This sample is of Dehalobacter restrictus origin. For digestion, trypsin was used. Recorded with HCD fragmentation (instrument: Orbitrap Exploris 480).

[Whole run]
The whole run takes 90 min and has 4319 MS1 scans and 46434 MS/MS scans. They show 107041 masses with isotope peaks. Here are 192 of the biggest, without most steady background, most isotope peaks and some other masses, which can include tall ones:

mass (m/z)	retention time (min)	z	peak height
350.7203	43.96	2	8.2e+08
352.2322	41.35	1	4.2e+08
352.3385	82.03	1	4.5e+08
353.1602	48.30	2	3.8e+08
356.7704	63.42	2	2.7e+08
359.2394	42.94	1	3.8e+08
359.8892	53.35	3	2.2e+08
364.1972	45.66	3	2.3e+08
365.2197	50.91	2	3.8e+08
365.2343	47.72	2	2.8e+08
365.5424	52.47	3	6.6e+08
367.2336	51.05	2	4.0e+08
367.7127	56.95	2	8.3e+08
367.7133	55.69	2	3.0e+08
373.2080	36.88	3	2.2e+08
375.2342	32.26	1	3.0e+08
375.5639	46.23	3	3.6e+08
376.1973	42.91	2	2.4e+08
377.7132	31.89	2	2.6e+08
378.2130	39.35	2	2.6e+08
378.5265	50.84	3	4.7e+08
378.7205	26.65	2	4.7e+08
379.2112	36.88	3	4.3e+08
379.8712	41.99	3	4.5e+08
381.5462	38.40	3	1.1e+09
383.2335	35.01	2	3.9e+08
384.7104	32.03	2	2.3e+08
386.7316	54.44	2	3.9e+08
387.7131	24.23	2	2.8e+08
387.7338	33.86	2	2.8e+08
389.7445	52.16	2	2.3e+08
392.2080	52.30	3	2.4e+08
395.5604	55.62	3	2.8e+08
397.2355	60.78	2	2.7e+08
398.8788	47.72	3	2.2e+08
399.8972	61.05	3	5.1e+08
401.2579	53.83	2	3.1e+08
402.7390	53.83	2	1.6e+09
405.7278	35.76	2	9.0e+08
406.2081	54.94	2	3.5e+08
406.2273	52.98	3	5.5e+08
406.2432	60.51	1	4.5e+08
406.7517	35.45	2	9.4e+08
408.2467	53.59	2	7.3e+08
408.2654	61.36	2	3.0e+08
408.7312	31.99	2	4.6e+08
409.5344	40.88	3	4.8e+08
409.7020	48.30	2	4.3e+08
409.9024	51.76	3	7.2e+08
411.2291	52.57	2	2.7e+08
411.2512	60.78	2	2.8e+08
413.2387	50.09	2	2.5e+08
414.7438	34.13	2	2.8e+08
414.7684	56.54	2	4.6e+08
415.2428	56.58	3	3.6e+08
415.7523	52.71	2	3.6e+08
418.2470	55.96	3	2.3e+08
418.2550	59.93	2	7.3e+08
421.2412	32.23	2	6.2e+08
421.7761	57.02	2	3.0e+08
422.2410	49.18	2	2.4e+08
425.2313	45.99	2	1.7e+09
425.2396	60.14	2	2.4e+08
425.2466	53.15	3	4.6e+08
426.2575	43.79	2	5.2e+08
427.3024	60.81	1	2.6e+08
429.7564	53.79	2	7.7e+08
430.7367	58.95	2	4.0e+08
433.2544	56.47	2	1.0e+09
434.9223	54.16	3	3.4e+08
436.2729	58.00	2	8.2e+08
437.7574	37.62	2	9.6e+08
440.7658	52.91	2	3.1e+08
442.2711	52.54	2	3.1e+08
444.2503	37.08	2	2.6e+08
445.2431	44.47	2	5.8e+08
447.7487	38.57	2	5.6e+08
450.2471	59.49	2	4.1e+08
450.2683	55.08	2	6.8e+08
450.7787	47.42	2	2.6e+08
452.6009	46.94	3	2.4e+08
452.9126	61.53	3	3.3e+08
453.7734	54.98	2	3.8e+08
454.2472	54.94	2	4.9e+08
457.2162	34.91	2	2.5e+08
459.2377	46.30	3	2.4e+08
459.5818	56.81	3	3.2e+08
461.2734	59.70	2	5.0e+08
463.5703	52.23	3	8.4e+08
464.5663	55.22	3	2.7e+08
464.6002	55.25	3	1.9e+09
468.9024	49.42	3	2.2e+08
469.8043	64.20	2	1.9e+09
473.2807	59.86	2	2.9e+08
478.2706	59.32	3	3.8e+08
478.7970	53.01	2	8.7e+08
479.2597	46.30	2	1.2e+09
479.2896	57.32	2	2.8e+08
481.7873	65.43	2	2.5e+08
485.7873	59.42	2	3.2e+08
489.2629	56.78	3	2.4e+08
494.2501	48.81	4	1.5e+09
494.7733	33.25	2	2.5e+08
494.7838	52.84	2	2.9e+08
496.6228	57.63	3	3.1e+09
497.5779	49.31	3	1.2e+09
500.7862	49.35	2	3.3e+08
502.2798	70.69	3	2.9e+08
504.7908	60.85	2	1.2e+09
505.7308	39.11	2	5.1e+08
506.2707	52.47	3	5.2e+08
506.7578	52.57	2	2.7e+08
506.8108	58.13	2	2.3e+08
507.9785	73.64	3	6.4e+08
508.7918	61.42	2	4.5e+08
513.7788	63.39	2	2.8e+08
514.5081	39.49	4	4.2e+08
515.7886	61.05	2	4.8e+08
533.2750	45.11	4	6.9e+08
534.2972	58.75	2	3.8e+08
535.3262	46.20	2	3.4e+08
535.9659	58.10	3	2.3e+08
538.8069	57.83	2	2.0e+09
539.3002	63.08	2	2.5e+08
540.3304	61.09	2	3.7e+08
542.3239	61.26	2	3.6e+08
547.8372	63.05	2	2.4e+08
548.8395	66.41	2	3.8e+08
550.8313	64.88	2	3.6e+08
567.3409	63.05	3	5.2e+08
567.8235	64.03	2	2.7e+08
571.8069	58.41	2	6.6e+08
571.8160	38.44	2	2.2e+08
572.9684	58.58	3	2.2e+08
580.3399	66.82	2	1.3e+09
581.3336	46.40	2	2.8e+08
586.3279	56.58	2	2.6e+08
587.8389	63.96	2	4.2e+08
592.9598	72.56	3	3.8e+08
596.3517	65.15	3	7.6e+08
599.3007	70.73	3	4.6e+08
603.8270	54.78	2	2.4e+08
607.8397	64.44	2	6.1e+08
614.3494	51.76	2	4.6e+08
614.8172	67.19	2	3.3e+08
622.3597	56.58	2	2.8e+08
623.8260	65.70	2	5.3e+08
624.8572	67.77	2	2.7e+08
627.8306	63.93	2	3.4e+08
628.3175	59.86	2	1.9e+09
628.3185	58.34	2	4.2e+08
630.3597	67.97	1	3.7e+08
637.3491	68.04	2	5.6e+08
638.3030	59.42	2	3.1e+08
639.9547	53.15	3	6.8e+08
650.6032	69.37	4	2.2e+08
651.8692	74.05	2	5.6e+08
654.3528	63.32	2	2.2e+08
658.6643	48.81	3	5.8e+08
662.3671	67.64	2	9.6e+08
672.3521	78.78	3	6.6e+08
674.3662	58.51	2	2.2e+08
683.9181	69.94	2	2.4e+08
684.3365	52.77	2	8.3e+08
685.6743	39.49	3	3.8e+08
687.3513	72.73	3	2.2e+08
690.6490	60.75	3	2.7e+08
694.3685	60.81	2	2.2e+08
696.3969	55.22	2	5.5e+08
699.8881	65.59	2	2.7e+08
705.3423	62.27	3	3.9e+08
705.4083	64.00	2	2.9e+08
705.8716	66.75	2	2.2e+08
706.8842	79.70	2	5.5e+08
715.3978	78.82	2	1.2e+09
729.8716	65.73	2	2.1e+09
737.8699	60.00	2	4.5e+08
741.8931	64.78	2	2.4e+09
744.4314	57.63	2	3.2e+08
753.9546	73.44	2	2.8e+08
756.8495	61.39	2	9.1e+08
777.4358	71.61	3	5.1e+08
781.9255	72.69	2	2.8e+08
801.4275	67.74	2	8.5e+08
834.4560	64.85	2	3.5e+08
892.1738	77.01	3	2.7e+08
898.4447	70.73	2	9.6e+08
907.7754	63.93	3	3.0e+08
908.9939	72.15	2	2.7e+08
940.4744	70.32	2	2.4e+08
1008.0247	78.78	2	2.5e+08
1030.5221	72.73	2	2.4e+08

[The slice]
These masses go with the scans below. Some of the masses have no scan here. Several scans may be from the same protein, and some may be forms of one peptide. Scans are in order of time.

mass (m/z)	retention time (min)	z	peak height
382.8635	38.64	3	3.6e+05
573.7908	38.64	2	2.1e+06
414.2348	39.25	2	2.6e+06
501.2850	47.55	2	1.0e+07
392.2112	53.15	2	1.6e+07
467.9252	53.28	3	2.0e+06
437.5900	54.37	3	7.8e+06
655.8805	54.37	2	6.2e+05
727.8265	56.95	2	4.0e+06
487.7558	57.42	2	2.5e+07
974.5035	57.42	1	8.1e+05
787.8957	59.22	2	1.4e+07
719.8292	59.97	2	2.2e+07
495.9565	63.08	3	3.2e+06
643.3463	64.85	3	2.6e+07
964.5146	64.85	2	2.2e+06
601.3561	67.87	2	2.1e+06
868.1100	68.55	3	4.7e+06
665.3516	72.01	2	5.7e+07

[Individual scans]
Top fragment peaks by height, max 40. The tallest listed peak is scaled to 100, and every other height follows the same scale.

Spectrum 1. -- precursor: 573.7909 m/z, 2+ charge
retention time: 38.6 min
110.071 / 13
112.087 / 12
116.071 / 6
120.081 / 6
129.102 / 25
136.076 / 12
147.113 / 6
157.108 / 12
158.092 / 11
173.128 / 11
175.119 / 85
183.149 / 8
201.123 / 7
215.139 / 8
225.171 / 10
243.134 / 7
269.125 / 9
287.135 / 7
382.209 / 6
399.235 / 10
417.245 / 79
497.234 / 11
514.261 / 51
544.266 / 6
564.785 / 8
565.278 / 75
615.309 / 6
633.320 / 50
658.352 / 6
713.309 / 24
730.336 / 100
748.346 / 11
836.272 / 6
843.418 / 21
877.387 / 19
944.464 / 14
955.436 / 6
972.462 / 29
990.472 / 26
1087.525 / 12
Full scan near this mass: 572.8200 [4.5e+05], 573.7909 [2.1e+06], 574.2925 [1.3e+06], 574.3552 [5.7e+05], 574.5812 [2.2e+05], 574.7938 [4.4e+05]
Assigned peaks:
| m/z | ion |
|---|---|
| 175.119 | y1 |
| 417.245 | y3 |
| 633.320 | y5 |
| 748.346 | y6 |
| 877.387 | y7 |
| 990.472 | y8 |
| 399.235 | b3 |
| 514.261 | b4 |
| 615.309 | b5 |
| 730.336 | b6 |
| 843.418 | b7 |
| 972.462 | b8 |
| 157.108 | y1-18 |
| 158.092 | y1-17 |
| 287.135 | y2-17 |
| 382.209 | b3-17 |
| 497.234 | b4-17 |
| 713.309 | b6-17 |
| 955.436 | b8-17 |
| 944.464 | a8 |
| 564.785 | p-18^2 |
| 565.278 | p-17^2 |
| 215.139 | internal IE-28 |
| 243.134 | internal IE |
| 112.087 | Imm-R-17 |
Leading candidate: RIEDTDLER
P(correct): 99%
Close rivals: none

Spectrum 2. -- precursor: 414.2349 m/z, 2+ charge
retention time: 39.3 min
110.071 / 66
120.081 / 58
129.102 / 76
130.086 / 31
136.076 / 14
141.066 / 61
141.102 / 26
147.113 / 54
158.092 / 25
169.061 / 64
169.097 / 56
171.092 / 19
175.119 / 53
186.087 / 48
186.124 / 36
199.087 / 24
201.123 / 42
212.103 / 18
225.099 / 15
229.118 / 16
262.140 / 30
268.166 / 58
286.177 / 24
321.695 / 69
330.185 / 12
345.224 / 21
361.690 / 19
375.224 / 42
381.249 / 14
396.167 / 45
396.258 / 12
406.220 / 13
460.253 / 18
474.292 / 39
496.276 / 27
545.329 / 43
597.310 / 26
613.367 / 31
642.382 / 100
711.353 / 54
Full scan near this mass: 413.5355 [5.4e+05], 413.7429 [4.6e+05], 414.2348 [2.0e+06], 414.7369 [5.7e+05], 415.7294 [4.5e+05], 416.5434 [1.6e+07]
Assigned peaks:
| m/z | ion |
|---|---|
| 147.113 | y1 |
| 262.140 | y2 |
| 375.224 | y3 |
| 474.292 | y4 |
| 545.329 | y5 |
| 642.382 | y6 |
| 321.695 | y6^2 |
| 186.087 | b2 |
| 129.102 | y1-18 |
| 130.086 | y1-17 |
| 169.061 | b2-17 |
| 158.092 | a2 |
| 268.166 | internal PAV |
| 381.249 | internal PAVL |
| 496.276 | internal PAVLD |
Leading candidate: ANPAVLDK
P(correct): 98%
Close rivals: none

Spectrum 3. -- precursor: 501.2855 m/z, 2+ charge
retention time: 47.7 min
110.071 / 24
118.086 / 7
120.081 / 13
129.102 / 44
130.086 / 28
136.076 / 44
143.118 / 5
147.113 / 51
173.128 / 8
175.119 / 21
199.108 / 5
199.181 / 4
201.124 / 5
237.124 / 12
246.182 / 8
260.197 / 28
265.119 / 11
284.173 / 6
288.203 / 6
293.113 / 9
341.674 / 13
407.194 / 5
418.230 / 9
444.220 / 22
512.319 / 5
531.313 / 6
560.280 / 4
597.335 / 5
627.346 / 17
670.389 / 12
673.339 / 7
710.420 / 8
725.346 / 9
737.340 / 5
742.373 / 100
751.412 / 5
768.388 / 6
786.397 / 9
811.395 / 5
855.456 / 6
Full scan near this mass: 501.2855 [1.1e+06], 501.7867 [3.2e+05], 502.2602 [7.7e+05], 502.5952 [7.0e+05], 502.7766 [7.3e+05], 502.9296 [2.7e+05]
Assigned peaks:
| m/z | ion |
|---|---|
| 147.113 | y1 |
| 260.197 | y2 |
| 512.319 | b4 |
| 627.346 | b5 |
| 742.373 | b6 |
| 855.456 | b7 |
| 129.102 | y1-18 |
| 130.086 | y1-17 |
| 725.346 | b6-17 |
Leading candidate: RELIDDIK
P(correct): 80%
Close rivals: another sequence or form, probability 20%

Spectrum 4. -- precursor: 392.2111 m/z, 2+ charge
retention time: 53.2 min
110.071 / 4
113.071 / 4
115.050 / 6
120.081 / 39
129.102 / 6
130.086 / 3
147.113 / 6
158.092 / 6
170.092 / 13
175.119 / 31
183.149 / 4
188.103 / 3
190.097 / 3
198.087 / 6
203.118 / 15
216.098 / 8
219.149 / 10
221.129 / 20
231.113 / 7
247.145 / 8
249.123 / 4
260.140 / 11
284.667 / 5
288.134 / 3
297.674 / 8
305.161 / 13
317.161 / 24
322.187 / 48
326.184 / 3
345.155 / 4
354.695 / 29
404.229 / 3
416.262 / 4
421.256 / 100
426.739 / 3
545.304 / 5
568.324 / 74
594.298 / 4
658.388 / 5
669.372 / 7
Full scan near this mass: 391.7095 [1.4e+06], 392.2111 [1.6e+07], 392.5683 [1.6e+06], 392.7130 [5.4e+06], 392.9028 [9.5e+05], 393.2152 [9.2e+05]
Assigned peaks:
| m/z | ion |
|---|---|
| 175.119 | y1 |
| 322.187 | y2 |
| 421.256 | y3 |
| 568.324 | y4 |
| 284.667 | y4^2 |
| 669.372 | y5 |
| 115.050 | b2 |
| 216.098 | b3 |
| 158.092 | y1-17 |
| 305.161 | y2-17 |
| 404.229 | y3-17 |
| 326.184 | y5-18^2 |
| 354.695 | y6-18^2 |
| 198.087 | b3-18 |
| 345.155 | b4-18 |
| 188.103 | a3 |
| 219.149 | internal FV-28 |
| 221.129 | internal TF-28 |
| 231.113 | internal TF-18 |
| 247.145 | internal FV |
| 249.123 | internal TF |
| 120.081 | Imm-F |
Leading candidate: GGTFVFR
P(correct): 98%
Close rivals: none

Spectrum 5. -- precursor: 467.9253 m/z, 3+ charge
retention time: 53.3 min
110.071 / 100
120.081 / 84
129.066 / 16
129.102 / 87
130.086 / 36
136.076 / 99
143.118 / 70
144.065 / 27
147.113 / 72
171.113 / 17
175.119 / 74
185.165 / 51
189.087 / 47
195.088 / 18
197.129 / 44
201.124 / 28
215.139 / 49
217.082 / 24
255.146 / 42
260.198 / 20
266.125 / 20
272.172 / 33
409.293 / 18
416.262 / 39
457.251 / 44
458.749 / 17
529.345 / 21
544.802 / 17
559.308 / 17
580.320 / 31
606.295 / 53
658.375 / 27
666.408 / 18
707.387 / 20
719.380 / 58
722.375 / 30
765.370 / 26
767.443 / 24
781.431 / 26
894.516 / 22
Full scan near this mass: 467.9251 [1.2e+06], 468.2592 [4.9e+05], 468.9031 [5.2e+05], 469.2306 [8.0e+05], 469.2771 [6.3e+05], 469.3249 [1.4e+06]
Assigned peaks:
| m/z | ion |
|---|---|
| 175.119 | y1 |
| 416.262 | y3 |
| 529.345 | y4 |
| 666.408 | y5 |
| 781.431 | y6 |
| 894.516 | y7 |
| 544.802 | y9^2 |
| 580.320 | y10^2 |
| 215.139 | a2 |
| 266.125 | internal AGH |
| 110.071 | Imm-H |
Leading candidate: ELAGHLDHLLQR
P(correct): 99%
Close rivals: none

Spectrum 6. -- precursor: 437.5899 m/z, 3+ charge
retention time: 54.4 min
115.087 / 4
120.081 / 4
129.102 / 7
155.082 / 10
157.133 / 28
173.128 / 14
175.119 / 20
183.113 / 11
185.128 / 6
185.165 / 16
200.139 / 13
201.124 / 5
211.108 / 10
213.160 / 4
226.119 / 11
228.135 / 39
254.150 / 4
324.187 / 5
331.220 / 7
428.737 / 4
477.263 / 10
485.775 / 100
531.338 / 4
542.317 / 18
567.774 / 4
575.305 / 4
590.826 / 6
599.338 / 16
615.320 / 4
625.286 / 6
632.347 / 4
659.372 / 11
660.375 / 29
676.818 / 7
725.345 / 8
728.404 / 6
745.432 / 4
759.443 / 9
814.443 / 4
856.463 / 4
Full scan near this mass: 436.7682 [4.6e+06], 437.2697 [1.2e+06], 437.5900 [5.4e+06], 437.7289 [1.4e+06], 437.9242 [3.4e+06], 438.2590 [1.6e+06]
Assigned peaks:
| m/z | ion |
|---|---|
| 175.119 | y1 |
| 331.220 | y2 |
| 632.347 | y5 |
| 745.432 | y6 |
| 485.775 | y8^2 |
| 324.187 | y8^3 |
| 542.317 | y9^2 |
| 599.338 | y10^2 |
| 228.135 | b2 |
| 615.320 | y5-17 |
| 728.404 | y6-17 |
| 856.463 | y7-17 |
| 428.737 | y7-17^2 |
| 477.263 | y8-17^2 |
| 590.826 | y10-17^2 |
| 211.108 | b2-17 |
| 200.139 | a2 |
| 226.119 | internal PQ |
Leading candidate: LNIPQLTAERR
P(correct): 99%
Close rivals: none

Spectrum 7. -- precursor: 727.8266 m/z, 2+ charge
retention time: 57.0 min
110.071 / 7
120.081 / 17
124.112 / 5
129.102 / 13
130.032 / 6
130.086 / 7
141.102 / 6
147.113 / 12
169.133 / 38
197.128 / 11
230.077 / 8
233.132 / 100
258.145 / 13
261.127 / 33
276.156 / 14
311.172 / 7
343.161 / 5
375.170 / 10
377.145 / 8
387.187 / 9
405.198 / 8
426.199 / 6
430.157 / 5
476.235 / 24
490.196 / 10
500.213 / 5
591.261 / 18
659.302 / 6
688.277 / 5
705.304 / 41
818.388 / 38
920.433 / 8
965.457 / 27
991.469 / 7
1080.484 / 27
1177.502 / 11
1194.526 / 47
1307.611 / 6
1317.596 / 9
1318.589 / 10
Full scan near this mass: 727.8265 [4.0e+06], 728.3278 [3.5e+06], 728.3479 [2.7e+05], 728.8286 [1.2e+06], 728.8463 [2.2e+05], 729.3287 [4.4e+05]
Assigned peaks:
| m/z | ion |
|---|---|
| 147.113 | y1 |
| 276.156 | y2 |
| 405.198 | y3 |
| 476.235 | y4 |
| 591.261 | y5 |
| 705.304 | y6 |
| 818.388 | y7 |
| 965.457 | y8 |
| 1080.484 | y9 |
| 1194.526 | y10 |
| 1307.611 | y11 |
| 261.127 | b2 |
| 375.170 | b3 |
| 490.196 | b4 |
| 129.102 | y1-18 |
| 130.086 | y1-17 |
| 258.145 | y2-18 |
| 387.187 | y3-18 |
| 688.277 | y6-17 |
| 1177.502 | y10-17 |
| 197.128 | b2-64 |
| 311.172 | b3-64 |
| 426.199 | b4-64 |
| 233.132 | a2 |
| 230.077 | internal ND |
| 343.161 | internal LND |
| 377.145 | internal NDF |
| 430.157 | internal NDAE |
| 120.081 | Imm-F |
Leading candidate: M[Oxidation]LNDFLNDAEEK
P(correct): 99%
Close rivals: none

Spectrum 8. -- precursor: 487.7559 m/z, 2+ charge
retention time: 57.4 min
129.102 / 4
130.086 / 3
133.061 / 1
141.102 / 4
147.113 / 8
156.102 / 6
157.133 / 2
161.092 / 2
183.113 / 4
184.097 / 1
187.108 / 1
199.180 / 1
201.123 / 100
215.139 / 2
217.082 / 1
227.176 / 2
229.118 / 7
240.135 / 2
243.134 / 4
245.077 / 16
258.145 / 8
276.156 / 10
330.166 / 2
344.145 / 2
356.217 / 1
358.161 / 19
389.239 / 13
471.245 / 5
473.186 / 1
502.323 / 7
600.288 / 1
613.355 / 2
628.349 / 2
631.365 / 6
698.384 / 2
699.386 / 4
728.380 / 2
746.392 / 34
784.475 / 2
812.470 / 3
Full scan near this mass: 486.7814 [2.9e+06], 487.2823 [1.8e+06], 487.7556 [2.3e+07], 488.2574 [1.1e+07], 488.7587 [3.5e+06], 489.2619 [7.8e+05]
Assigned peaks:
| m/z | ion |
|---|---|
| 147.113 | y1 |
| 276.156 | y2 |
| 389.239 | y3 |
| 502.323 | y4 |
| 631.365 | y5 |
| 746.392 | y6 |
| 229.118 | b2 |
| 344.145 | b3 |
| 473.186 | b4 |
| 129.102 | y1-18 |
| 130.086 | y1-17 |
| 258.145 | y2-18 |
| 613.355 | y5-18 |
| 728.380 | y6-18 |
| 201.123 | a2 |
| 199.180 | internal IL-28 |
| 215.139 | internal EI-28 |
| 217.082 | internal DE-28 |
| 227.176 | internal IL |
| 243.134 | internal EI |
| 245.077 | internal DE |
| 356.217 | internal EIL |
| 358.161 | internal IDE |
| 471.245 | internal IDEI |
Leading candidate: DIDEILEK
P(correct): 99%
Close rivals: none

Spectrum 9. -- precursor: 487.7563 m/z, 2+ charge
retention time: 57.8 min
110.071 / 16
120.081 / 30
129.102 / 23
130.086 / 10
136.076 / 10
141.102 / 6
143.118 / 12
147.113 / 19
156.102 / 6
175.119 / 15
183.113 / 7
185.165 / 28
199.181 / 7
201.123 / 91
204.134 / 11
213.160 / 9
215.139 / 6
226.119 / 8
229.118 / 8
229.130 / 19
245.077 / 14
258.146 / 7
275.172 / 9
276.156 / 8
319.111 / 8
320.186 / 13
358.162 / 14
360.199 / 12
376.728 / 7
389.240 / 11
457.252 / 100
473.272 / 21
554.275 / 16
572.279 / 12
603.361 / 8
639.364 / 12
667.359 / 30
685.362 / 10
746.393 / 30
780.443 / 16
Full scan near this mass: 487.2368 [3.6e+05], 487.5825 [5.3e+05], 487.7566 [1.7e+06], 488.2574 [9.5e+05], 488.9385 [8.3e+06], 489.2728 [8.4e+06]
Same precursor as scan 8 and at about the same time. Recurring here: that scan's b2, y1, y2, y3 and y6.
Assigned peaks:
| m/z | ion |
|---|---|
| 147.113 | y1 |
| 276.156 | y2 |
| 389.240 | y3 |
| 746.393 | y6 |
| 229.118 | b2 |
| 129.102 | y1-18 |
| 130.086 | y1-17 |
| 258.146 | y2-18 |
| 201.123 | a2 |
| 358.162 | internal IDE |
Leading candidate: DIDEILEK
P(correct): 95%
Close rivals: none

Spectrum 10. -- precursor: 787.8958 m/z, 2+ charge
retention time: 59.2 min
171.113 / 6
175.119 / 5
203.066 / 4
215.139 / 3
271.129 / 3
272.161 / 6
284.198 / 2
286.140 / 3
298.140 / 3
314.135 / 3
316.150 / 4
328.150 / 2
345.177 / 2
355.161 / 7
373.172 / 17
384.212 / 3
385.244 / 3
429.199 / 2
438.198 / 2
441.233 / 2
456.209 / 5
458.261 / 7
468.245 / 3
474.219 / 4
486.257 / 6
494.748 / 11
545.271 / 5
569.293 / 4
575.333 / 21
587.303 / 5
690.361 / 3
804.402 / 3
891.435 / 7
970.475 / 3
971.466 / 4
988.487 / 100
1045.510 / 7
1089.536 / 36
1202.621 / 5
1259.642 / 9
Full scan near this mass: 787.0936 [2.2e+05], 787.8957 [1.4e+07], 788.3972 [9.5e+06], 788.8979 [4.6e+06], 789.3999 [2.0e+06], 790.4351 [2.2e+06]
Assigned peaks:
| m/z | ion |
|---|---|
| 175.119 | y1 |
| 575.333 | y5 |
| 690.361 | y6 |
| 804.402 | y7 |
| 891.435 | y8 |
| 988.487 | y9 |
| 494.748 | y9^2 |
| 1089.536 | y10 |
| 545.271 | y10^2 |
| 1202.621 | y11 |
| 1259.642 | y12 |
| 203.066 | b2 |
| 316.150 | b3 |
| 373.172 | b4 |
| 486.257 | b5 |
| 587.303 | b6 |
| 970.475 | y9-18 |
| 971.466 | y9-17 |
| 298.140 | b3-18 |
| 355.161 | b4-18 |
| 468.245 | b5-18 |
| 569.293 | b6-18 |
| 345.177 | a4 |
| 458.261 | a5 |
| 171.113 | internal LG |
| 215.139 | internal LT |
| 272.161 | internal GLT |
| 284.198 | internal LGL |
| 286.140 | internal DLG |
| 385.244 | internal LGLT |
Leading candidate: SDLGLTPSNDGMVIR
P(correct): 99%
Close rivals: none

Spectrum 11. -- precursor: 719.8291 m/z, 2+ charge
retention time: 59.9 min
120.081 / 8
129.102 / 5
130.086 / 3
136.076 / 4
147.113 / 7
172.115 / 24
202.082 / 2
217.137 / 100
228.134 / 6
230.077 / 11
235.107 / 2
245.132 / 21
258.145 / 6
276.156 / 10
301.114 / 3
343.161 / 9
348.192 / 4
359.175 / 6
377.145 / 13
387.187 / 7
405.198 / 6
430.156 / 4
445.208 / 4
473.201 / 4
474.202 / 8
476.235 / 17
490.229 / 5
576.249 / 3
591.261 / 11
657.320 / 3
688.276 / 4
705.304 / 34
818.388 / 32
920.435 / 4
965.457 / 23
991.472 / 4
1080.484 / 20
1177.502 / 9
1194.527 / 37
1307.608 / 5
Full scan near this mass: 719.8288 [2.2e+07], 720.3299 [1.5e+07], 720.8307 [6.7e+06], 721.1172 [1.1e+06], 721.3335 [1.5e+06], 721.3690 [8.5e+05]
Relative to scan 7, this peptide measures about 15.99 Da lighter. Recurring here: that scan's y4, y5, y6, y7, y8, y9, y10 and y11. Shifted by that mass: that scan's b2 to 245.132, b3 to 359.175, b4 to 474.202.
Assigned peaks:
| m/z | ion |
|---|---|
| 147.113 | y1 |
| 276.156 | y2 |
| 405.198 | y3 |
| 476.235 | y4 |
| 591.261 | y5 |
| 705.304 | y6 |
| 818.388 | y7 |
| 965.457 | y8 |
| 1080.484 | y9 |
| 1194.527 | y10 |
| 1307.608 | y11 |
| 245.132 | b2 |
| 359.175 | b3 |
| 474.202 | b4 |
| 129.102 | y1-18 |
| 130.086 | y1-17 |
| 258.145 | y2-18 |
| 387.187 | y3-18 |
| 688.276 | y6-17 |
| 1177.502 | y10-17 |
| 217.137 | a2 |
| 202.082 | internal ND-28 |
| 228.134 | internal LN |
| 230.077 | internal ND |
| 301.114 | internal NDA |
| 343.161 | internal LND |
| 377.145 | internal NDF |
| 430.156 | internal NDAE |
| 490.229 | internal LNDF |
| 120.081 | Imm-F |
Leading candidate: MLNDFLNDAEEK
P(correct): 99%
Close rivals: none

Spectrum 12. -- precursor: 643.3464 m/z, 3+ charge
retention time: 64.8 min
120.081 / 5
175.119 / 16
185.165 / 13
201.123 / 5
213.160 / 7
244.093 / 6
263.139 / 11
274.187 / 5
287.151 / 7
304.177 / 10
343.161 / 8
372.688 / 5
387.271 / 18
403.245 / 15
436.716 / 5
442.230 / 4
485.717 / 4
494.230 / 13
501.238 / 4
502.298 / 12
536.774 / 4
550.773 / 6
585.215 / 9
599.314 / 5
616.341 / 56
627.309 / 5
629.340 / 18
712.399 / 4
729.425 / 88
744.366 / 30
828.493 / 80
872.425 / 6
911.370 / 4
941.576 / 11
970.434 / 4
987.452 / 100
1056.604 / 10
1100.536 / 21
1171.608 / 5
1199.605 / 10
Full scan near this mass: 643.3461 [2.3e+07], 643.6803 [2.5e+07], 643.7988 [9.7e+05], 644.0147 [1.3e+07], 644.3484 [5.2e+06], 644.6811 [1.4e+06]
Assigned peaks:
| m/z | ion |
|---|---|
| 175.119 | y1 |
| 274.187 | y2 |
| 387.271 | y3 |
| 502.298 | y4 |
| 616.341 | y5 |
| 729.425 | y6 |
| 828.493 | y7 |
| 941.576 | y8 |
| 1056.604 | y9 |
| 304.177 | b2 |
| 403.245 | b3 |
| 629.340 | b5 |
| 744.366 | b6 |
| 372.688 | b6^2 |
| 872.425 | b7 |
| 436.716 | b7^2 |
| 987.452 | b8 |
| 494.230 | b8^2 |
| 1100.536 | b9 |
| 550.773 | b9^2 |
| 1199.605 | b10 |
| 599.314 | y5-17 |
| 712.399 | y6-17 |
| 287.151 | b2-17 |
| 970.434 | b8-17 |
| 485.717 | b8-17^2 |
| 1171.608 | a10 |
| 185.165 | internal IV-28 |
| 213.160 | internal IV |
| 244.093 | internal DQ |
| 343.161 | internal IND |
| 442.230 | internal VIND |
| 585.215 | internal PEDQD |
| 120.081 | Imm-F |
Leading candidate: FRVPEDQDIVINDLVR
P(correct): 99%
Close rivals: none

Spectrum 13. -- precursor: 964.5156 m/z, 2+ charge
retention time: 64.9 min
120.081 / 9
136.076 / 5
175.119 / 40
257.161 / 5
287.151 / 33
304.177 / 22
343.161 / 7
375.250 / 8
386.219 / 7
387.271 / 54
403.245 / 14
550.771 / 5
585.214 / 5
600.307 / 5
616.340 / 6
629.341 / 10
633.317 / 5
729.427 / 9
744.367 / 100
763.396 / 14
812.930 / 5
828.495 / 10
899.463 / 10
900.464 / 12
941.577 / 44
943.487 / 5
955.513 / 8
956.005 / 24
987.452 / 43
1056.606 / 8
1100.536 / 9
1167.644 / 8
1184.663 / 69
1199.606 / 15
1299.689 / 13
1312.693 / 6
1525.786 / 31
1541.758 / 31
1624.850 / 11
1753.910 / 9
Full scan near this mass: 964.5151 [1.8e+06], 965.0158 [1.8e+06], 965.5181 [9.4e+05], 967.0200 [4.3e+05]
Same neutral mass as scan 12, at another charge and at about the same time. The peaks in common include scan 12's b10, y1, y3, y5, y6, y7, y8 and y9.
Assigned peaks:
| m/z | ion |
|---|---|
| 175.119 | y1 |
| 387.271 | y3 |
| 616.340 | y5 |
| 729.427 | y6 |
| 828.495 | y7 |
| 941.577 | y8 |
| 1056.606 | y9 |
| 1184.663 | y10 |
| 1299.689 | y11 |
| 1525.786 | y13 |
| 763.396 | y13^2 |
| 1624.850 | y14 |
| 812.930 | y14^2 |
| 304.177 | b2 |
| 403.245 | b3 |
| 629.341 | b5 |
| 744.367 | b6 |
| 987.452 | b8 |
| 1100.536 | b9 |
| 550.771 | b9^2 |
| 1199.606 | b10 |
| 600.307 | b10^2 |
| 1312.693 | b11 |
| 1541.758 | b13 |
| 1753.910 | b15 |
| 257.161 | y2-17 |
| 1167.644 | y10-17 |
| 287.151 | b2-17 |
| 386.219 | b3-17 |
| 375.250 | a3 |
| 955.513 | p-18^2 |
| 956.005 | p-17^2 |
| 343.161 | internal IND |
| 585.214 | internal PEDQD |
| 120.081 | Imm-F |
Leading candidate: FRVPEDQDIVINDLVR
P(correct): 99%
Close rivals: none

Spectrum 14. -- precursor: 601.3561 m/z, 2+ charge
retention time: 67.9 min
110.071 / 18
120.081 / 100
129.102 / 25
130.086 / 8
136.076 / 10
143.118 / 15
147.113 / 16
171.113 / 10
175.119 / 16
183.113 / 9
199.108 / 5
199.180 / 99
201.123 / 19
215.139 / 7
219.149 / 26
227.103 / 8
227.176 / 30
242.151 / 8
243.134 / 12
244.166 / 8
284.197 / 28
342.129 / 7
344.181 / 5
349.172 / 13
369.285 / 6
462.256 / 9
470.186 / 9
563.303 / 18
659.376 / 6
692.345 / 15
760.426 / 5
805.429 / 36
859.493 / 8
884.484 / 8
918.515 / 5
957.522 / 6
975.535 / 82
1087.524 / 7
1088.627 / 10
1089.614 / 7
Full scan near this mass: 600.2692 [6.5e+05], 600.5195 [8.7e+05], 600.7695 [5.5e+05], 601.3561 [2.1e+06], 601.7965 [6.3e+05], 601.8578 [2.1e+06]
Assigned peaks:
| m/z | ion |
|---|---|
| 147.113 | y1 |
| 349.172 | y3 |
| 462.256 | y4 |
| 563.303 | y5 |
| 692.345 | y6 |
| 805.429 | y7 |
| 918.515 | y8 |
| 975.535 | y9 |
| 1088.627 | y10 |
| 227.176 | b2 |
| 284.197 | b3 |
| 129.102 | y1-18 |
| 130.086 | y1-17 |
| 957.522 | y9-18 |
| 199.180 | a2 |
| 143.118 | internal IG-28 |
| 171.113 | internal IG |
| 183.113 | internal LS-18 |
| 201.123 | internal LS |
| 215.139 | internal TL |
| 243.134 | internal LE |
| 344.181 | internal LET |
Leading candidate: IIGILETLSDK
P(correct): 99%
Close rivals: none

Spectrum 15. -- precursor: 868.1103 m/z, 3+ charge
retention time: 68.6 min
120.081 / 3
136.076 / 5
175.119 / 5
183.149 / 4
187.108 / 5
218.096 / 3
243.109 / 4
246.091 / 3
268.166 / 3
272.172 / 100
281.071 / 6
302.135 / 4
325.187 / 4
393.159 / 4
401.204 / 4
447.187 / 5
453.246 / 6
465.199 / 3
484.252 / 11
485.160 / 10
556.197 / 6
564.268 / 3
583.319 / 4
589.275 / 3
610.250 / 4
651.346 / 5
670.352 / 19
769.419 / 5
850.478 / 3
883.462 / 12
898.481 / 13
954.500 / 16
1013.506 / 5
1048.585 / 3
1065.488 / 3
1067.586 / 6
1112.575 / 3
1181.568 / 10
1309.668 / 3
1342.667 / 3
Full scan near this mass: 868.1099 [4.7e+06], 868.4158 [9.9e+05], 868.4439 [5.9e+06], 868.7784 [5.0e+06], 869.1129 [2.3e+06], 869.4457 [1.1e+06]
Assigned peaks:
| m/z | ion |
|---|---|
| 175.119 | y1 |
| 272.172 | y2 |
| 484.252 | y4 |
| 583.319 | y5 |
| 670.352 | y6 |
| 769.419 | y7 |
| 883.462 | y8 |
| 954.500 | y9 |
| 1067.586 | y10 |
| 187.108 | b2 |
| 401.204 | b4 |
| 564.268 | b5 |
| 268.166 | b3-18 |
| 1065.488 | b10-18 |
| 243.109 | internal NQ |
| 302.135 | internal SVD |
| 325.187 | internal PIN |
| 453.246 | internal PINQ |
| 465.199 | internal SVDY |
| 651.346 | internal PTPINQ |
| 136.076 | Imm-Y |
Leading candidate: VSVDYYGTPTPINQLANVSVPDPR
P(correct): 99%
Close rivals: none

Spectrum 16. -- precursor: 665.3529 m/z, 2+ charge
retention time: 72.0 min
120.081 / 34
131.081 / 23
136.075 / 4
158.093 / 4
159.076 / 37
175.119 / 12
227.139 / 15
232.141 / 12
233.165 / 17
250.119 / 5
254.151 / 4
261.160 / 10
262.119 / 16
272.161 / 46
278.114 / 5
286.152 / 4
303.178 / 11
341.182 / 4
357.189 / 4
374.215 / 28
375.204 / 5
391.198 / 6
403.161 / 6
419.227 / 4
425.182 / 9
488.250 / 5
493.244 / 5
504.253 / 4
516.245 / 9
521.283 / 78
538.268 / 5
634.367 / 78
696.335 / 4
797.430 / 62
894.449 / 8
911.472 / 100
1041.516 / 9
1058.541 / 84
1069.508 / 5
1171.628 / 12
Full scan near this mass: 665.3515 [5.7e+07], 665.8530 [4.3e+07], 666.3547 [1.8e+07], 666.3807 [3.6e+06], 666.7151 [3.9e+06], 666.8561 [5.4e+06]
Assigned peaks:
| m/z | ion |
|---|---|
| 175.119 | y1 |
| 232.141 | y2 |
| 303.178 | y3 |
| 374.215 | y4 |
| 521.283 | y5 |
| 634.367 | y6 |
| 797.430 | y7 |
| 911.472 | y8 |
| 1058.541 | y9 |
| 1171.628 | y10 |
| 159.076 | b2 |
| 272.161 | b3 |
| 419.227 | b4 |
| 696.335 | b6 |
| 158.093 | y1-17 |
| 286.152 | y3-17 |
| 357.189 | y4-17 |
| 504.253 | y5-17 |
| 894.449 | y8-17 |
| 1041.516 | y9-17 |
| 254.151 | b3-18 |
| 516.245 | b5-17 |
| 131.081 | a2 |
| 233.165 | internal LF-28 |
| 250.119 | internal NY-28 |
| 261.160 | internal LF |
| 262.119 | internal FN |
| 278.114 | internal NY |
| 375.204 | internal LFN |
| 391.198 | internal NYL |
| 425.182 | internal FNY |
| 538.268 | internal LFNY |
| 120.081 | Imm-F |
| 136.075 | Imm-Y |
Leading candidate: SALFNYLFAAGR
P(correct): 99%
Close rivals: none

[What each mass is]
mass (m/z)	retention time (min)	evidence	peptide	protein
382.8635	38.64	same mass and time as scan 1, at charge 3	RIEDTDLER	gltX
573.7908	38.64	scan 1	RIEDTDLER	gltX
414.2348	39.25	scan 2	ANPAVLDK	frr
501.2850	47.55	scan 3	RELIDDIK (uncertain)	frr, if the peptide is right
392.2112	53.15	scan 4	GGTFVFR	gltX
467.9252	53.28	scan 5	ELAGHLDHLLQR	MarR family transcriptional regulator (A0A857DKP3)
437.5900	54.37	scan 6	LNIPQLTAERR	frr
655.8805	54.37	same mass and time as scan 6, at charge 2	LNIPQLTAERR	frr
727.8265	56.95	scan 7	M[Oxidation]LNDFLNDAEEK	frr
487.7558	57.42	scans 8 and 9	DIDEILEK	frr
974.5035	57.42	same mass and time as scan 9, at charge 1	DIDEILEK	frr
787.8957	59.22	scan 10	SDLGLTPSNDGMVIR	frr
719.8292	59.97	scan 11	MLNDFLNDAEEK	frr
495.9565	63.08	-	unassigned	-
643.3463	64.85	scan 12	FRVPEDQDIVINDLVR	gltX
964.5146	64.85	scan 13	FRVPEDQDIVINDLVR	gltX
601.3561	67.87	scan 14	IIGILETLSDK	MarR family transcriptional regulator (A0A857DKP3)
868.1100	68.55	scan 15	VSVDYYGTPTPINQLANVSVPDPR	frr
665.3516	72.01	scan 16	SALFNYLFAAGR	gltX

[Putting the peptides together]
- Scans 1, 4, 12, 13 and 16: 4 peptides of Glutamate--tRNA ligase (gltX, A0A857DG48). These scans cover residues 22-48 and 155-170 of its 485 residues.
- Scans 2, 6, 7, 8, 9, 10, 11 and 15: 6 peptides of Ribosome-recycling factor (frr, A0A857DIN4). These scans cover residues 1-12, 32-63, 85-110 and 170-177 of its 185 residues. Scan 3 may belong here too.
- Scans 5 and 14: 2 peptides of MarR family transcriptional regulator (GQ588_13150, A0A857DKP3). These scans cover residues 6-17 and 131-141 of its 149 residues.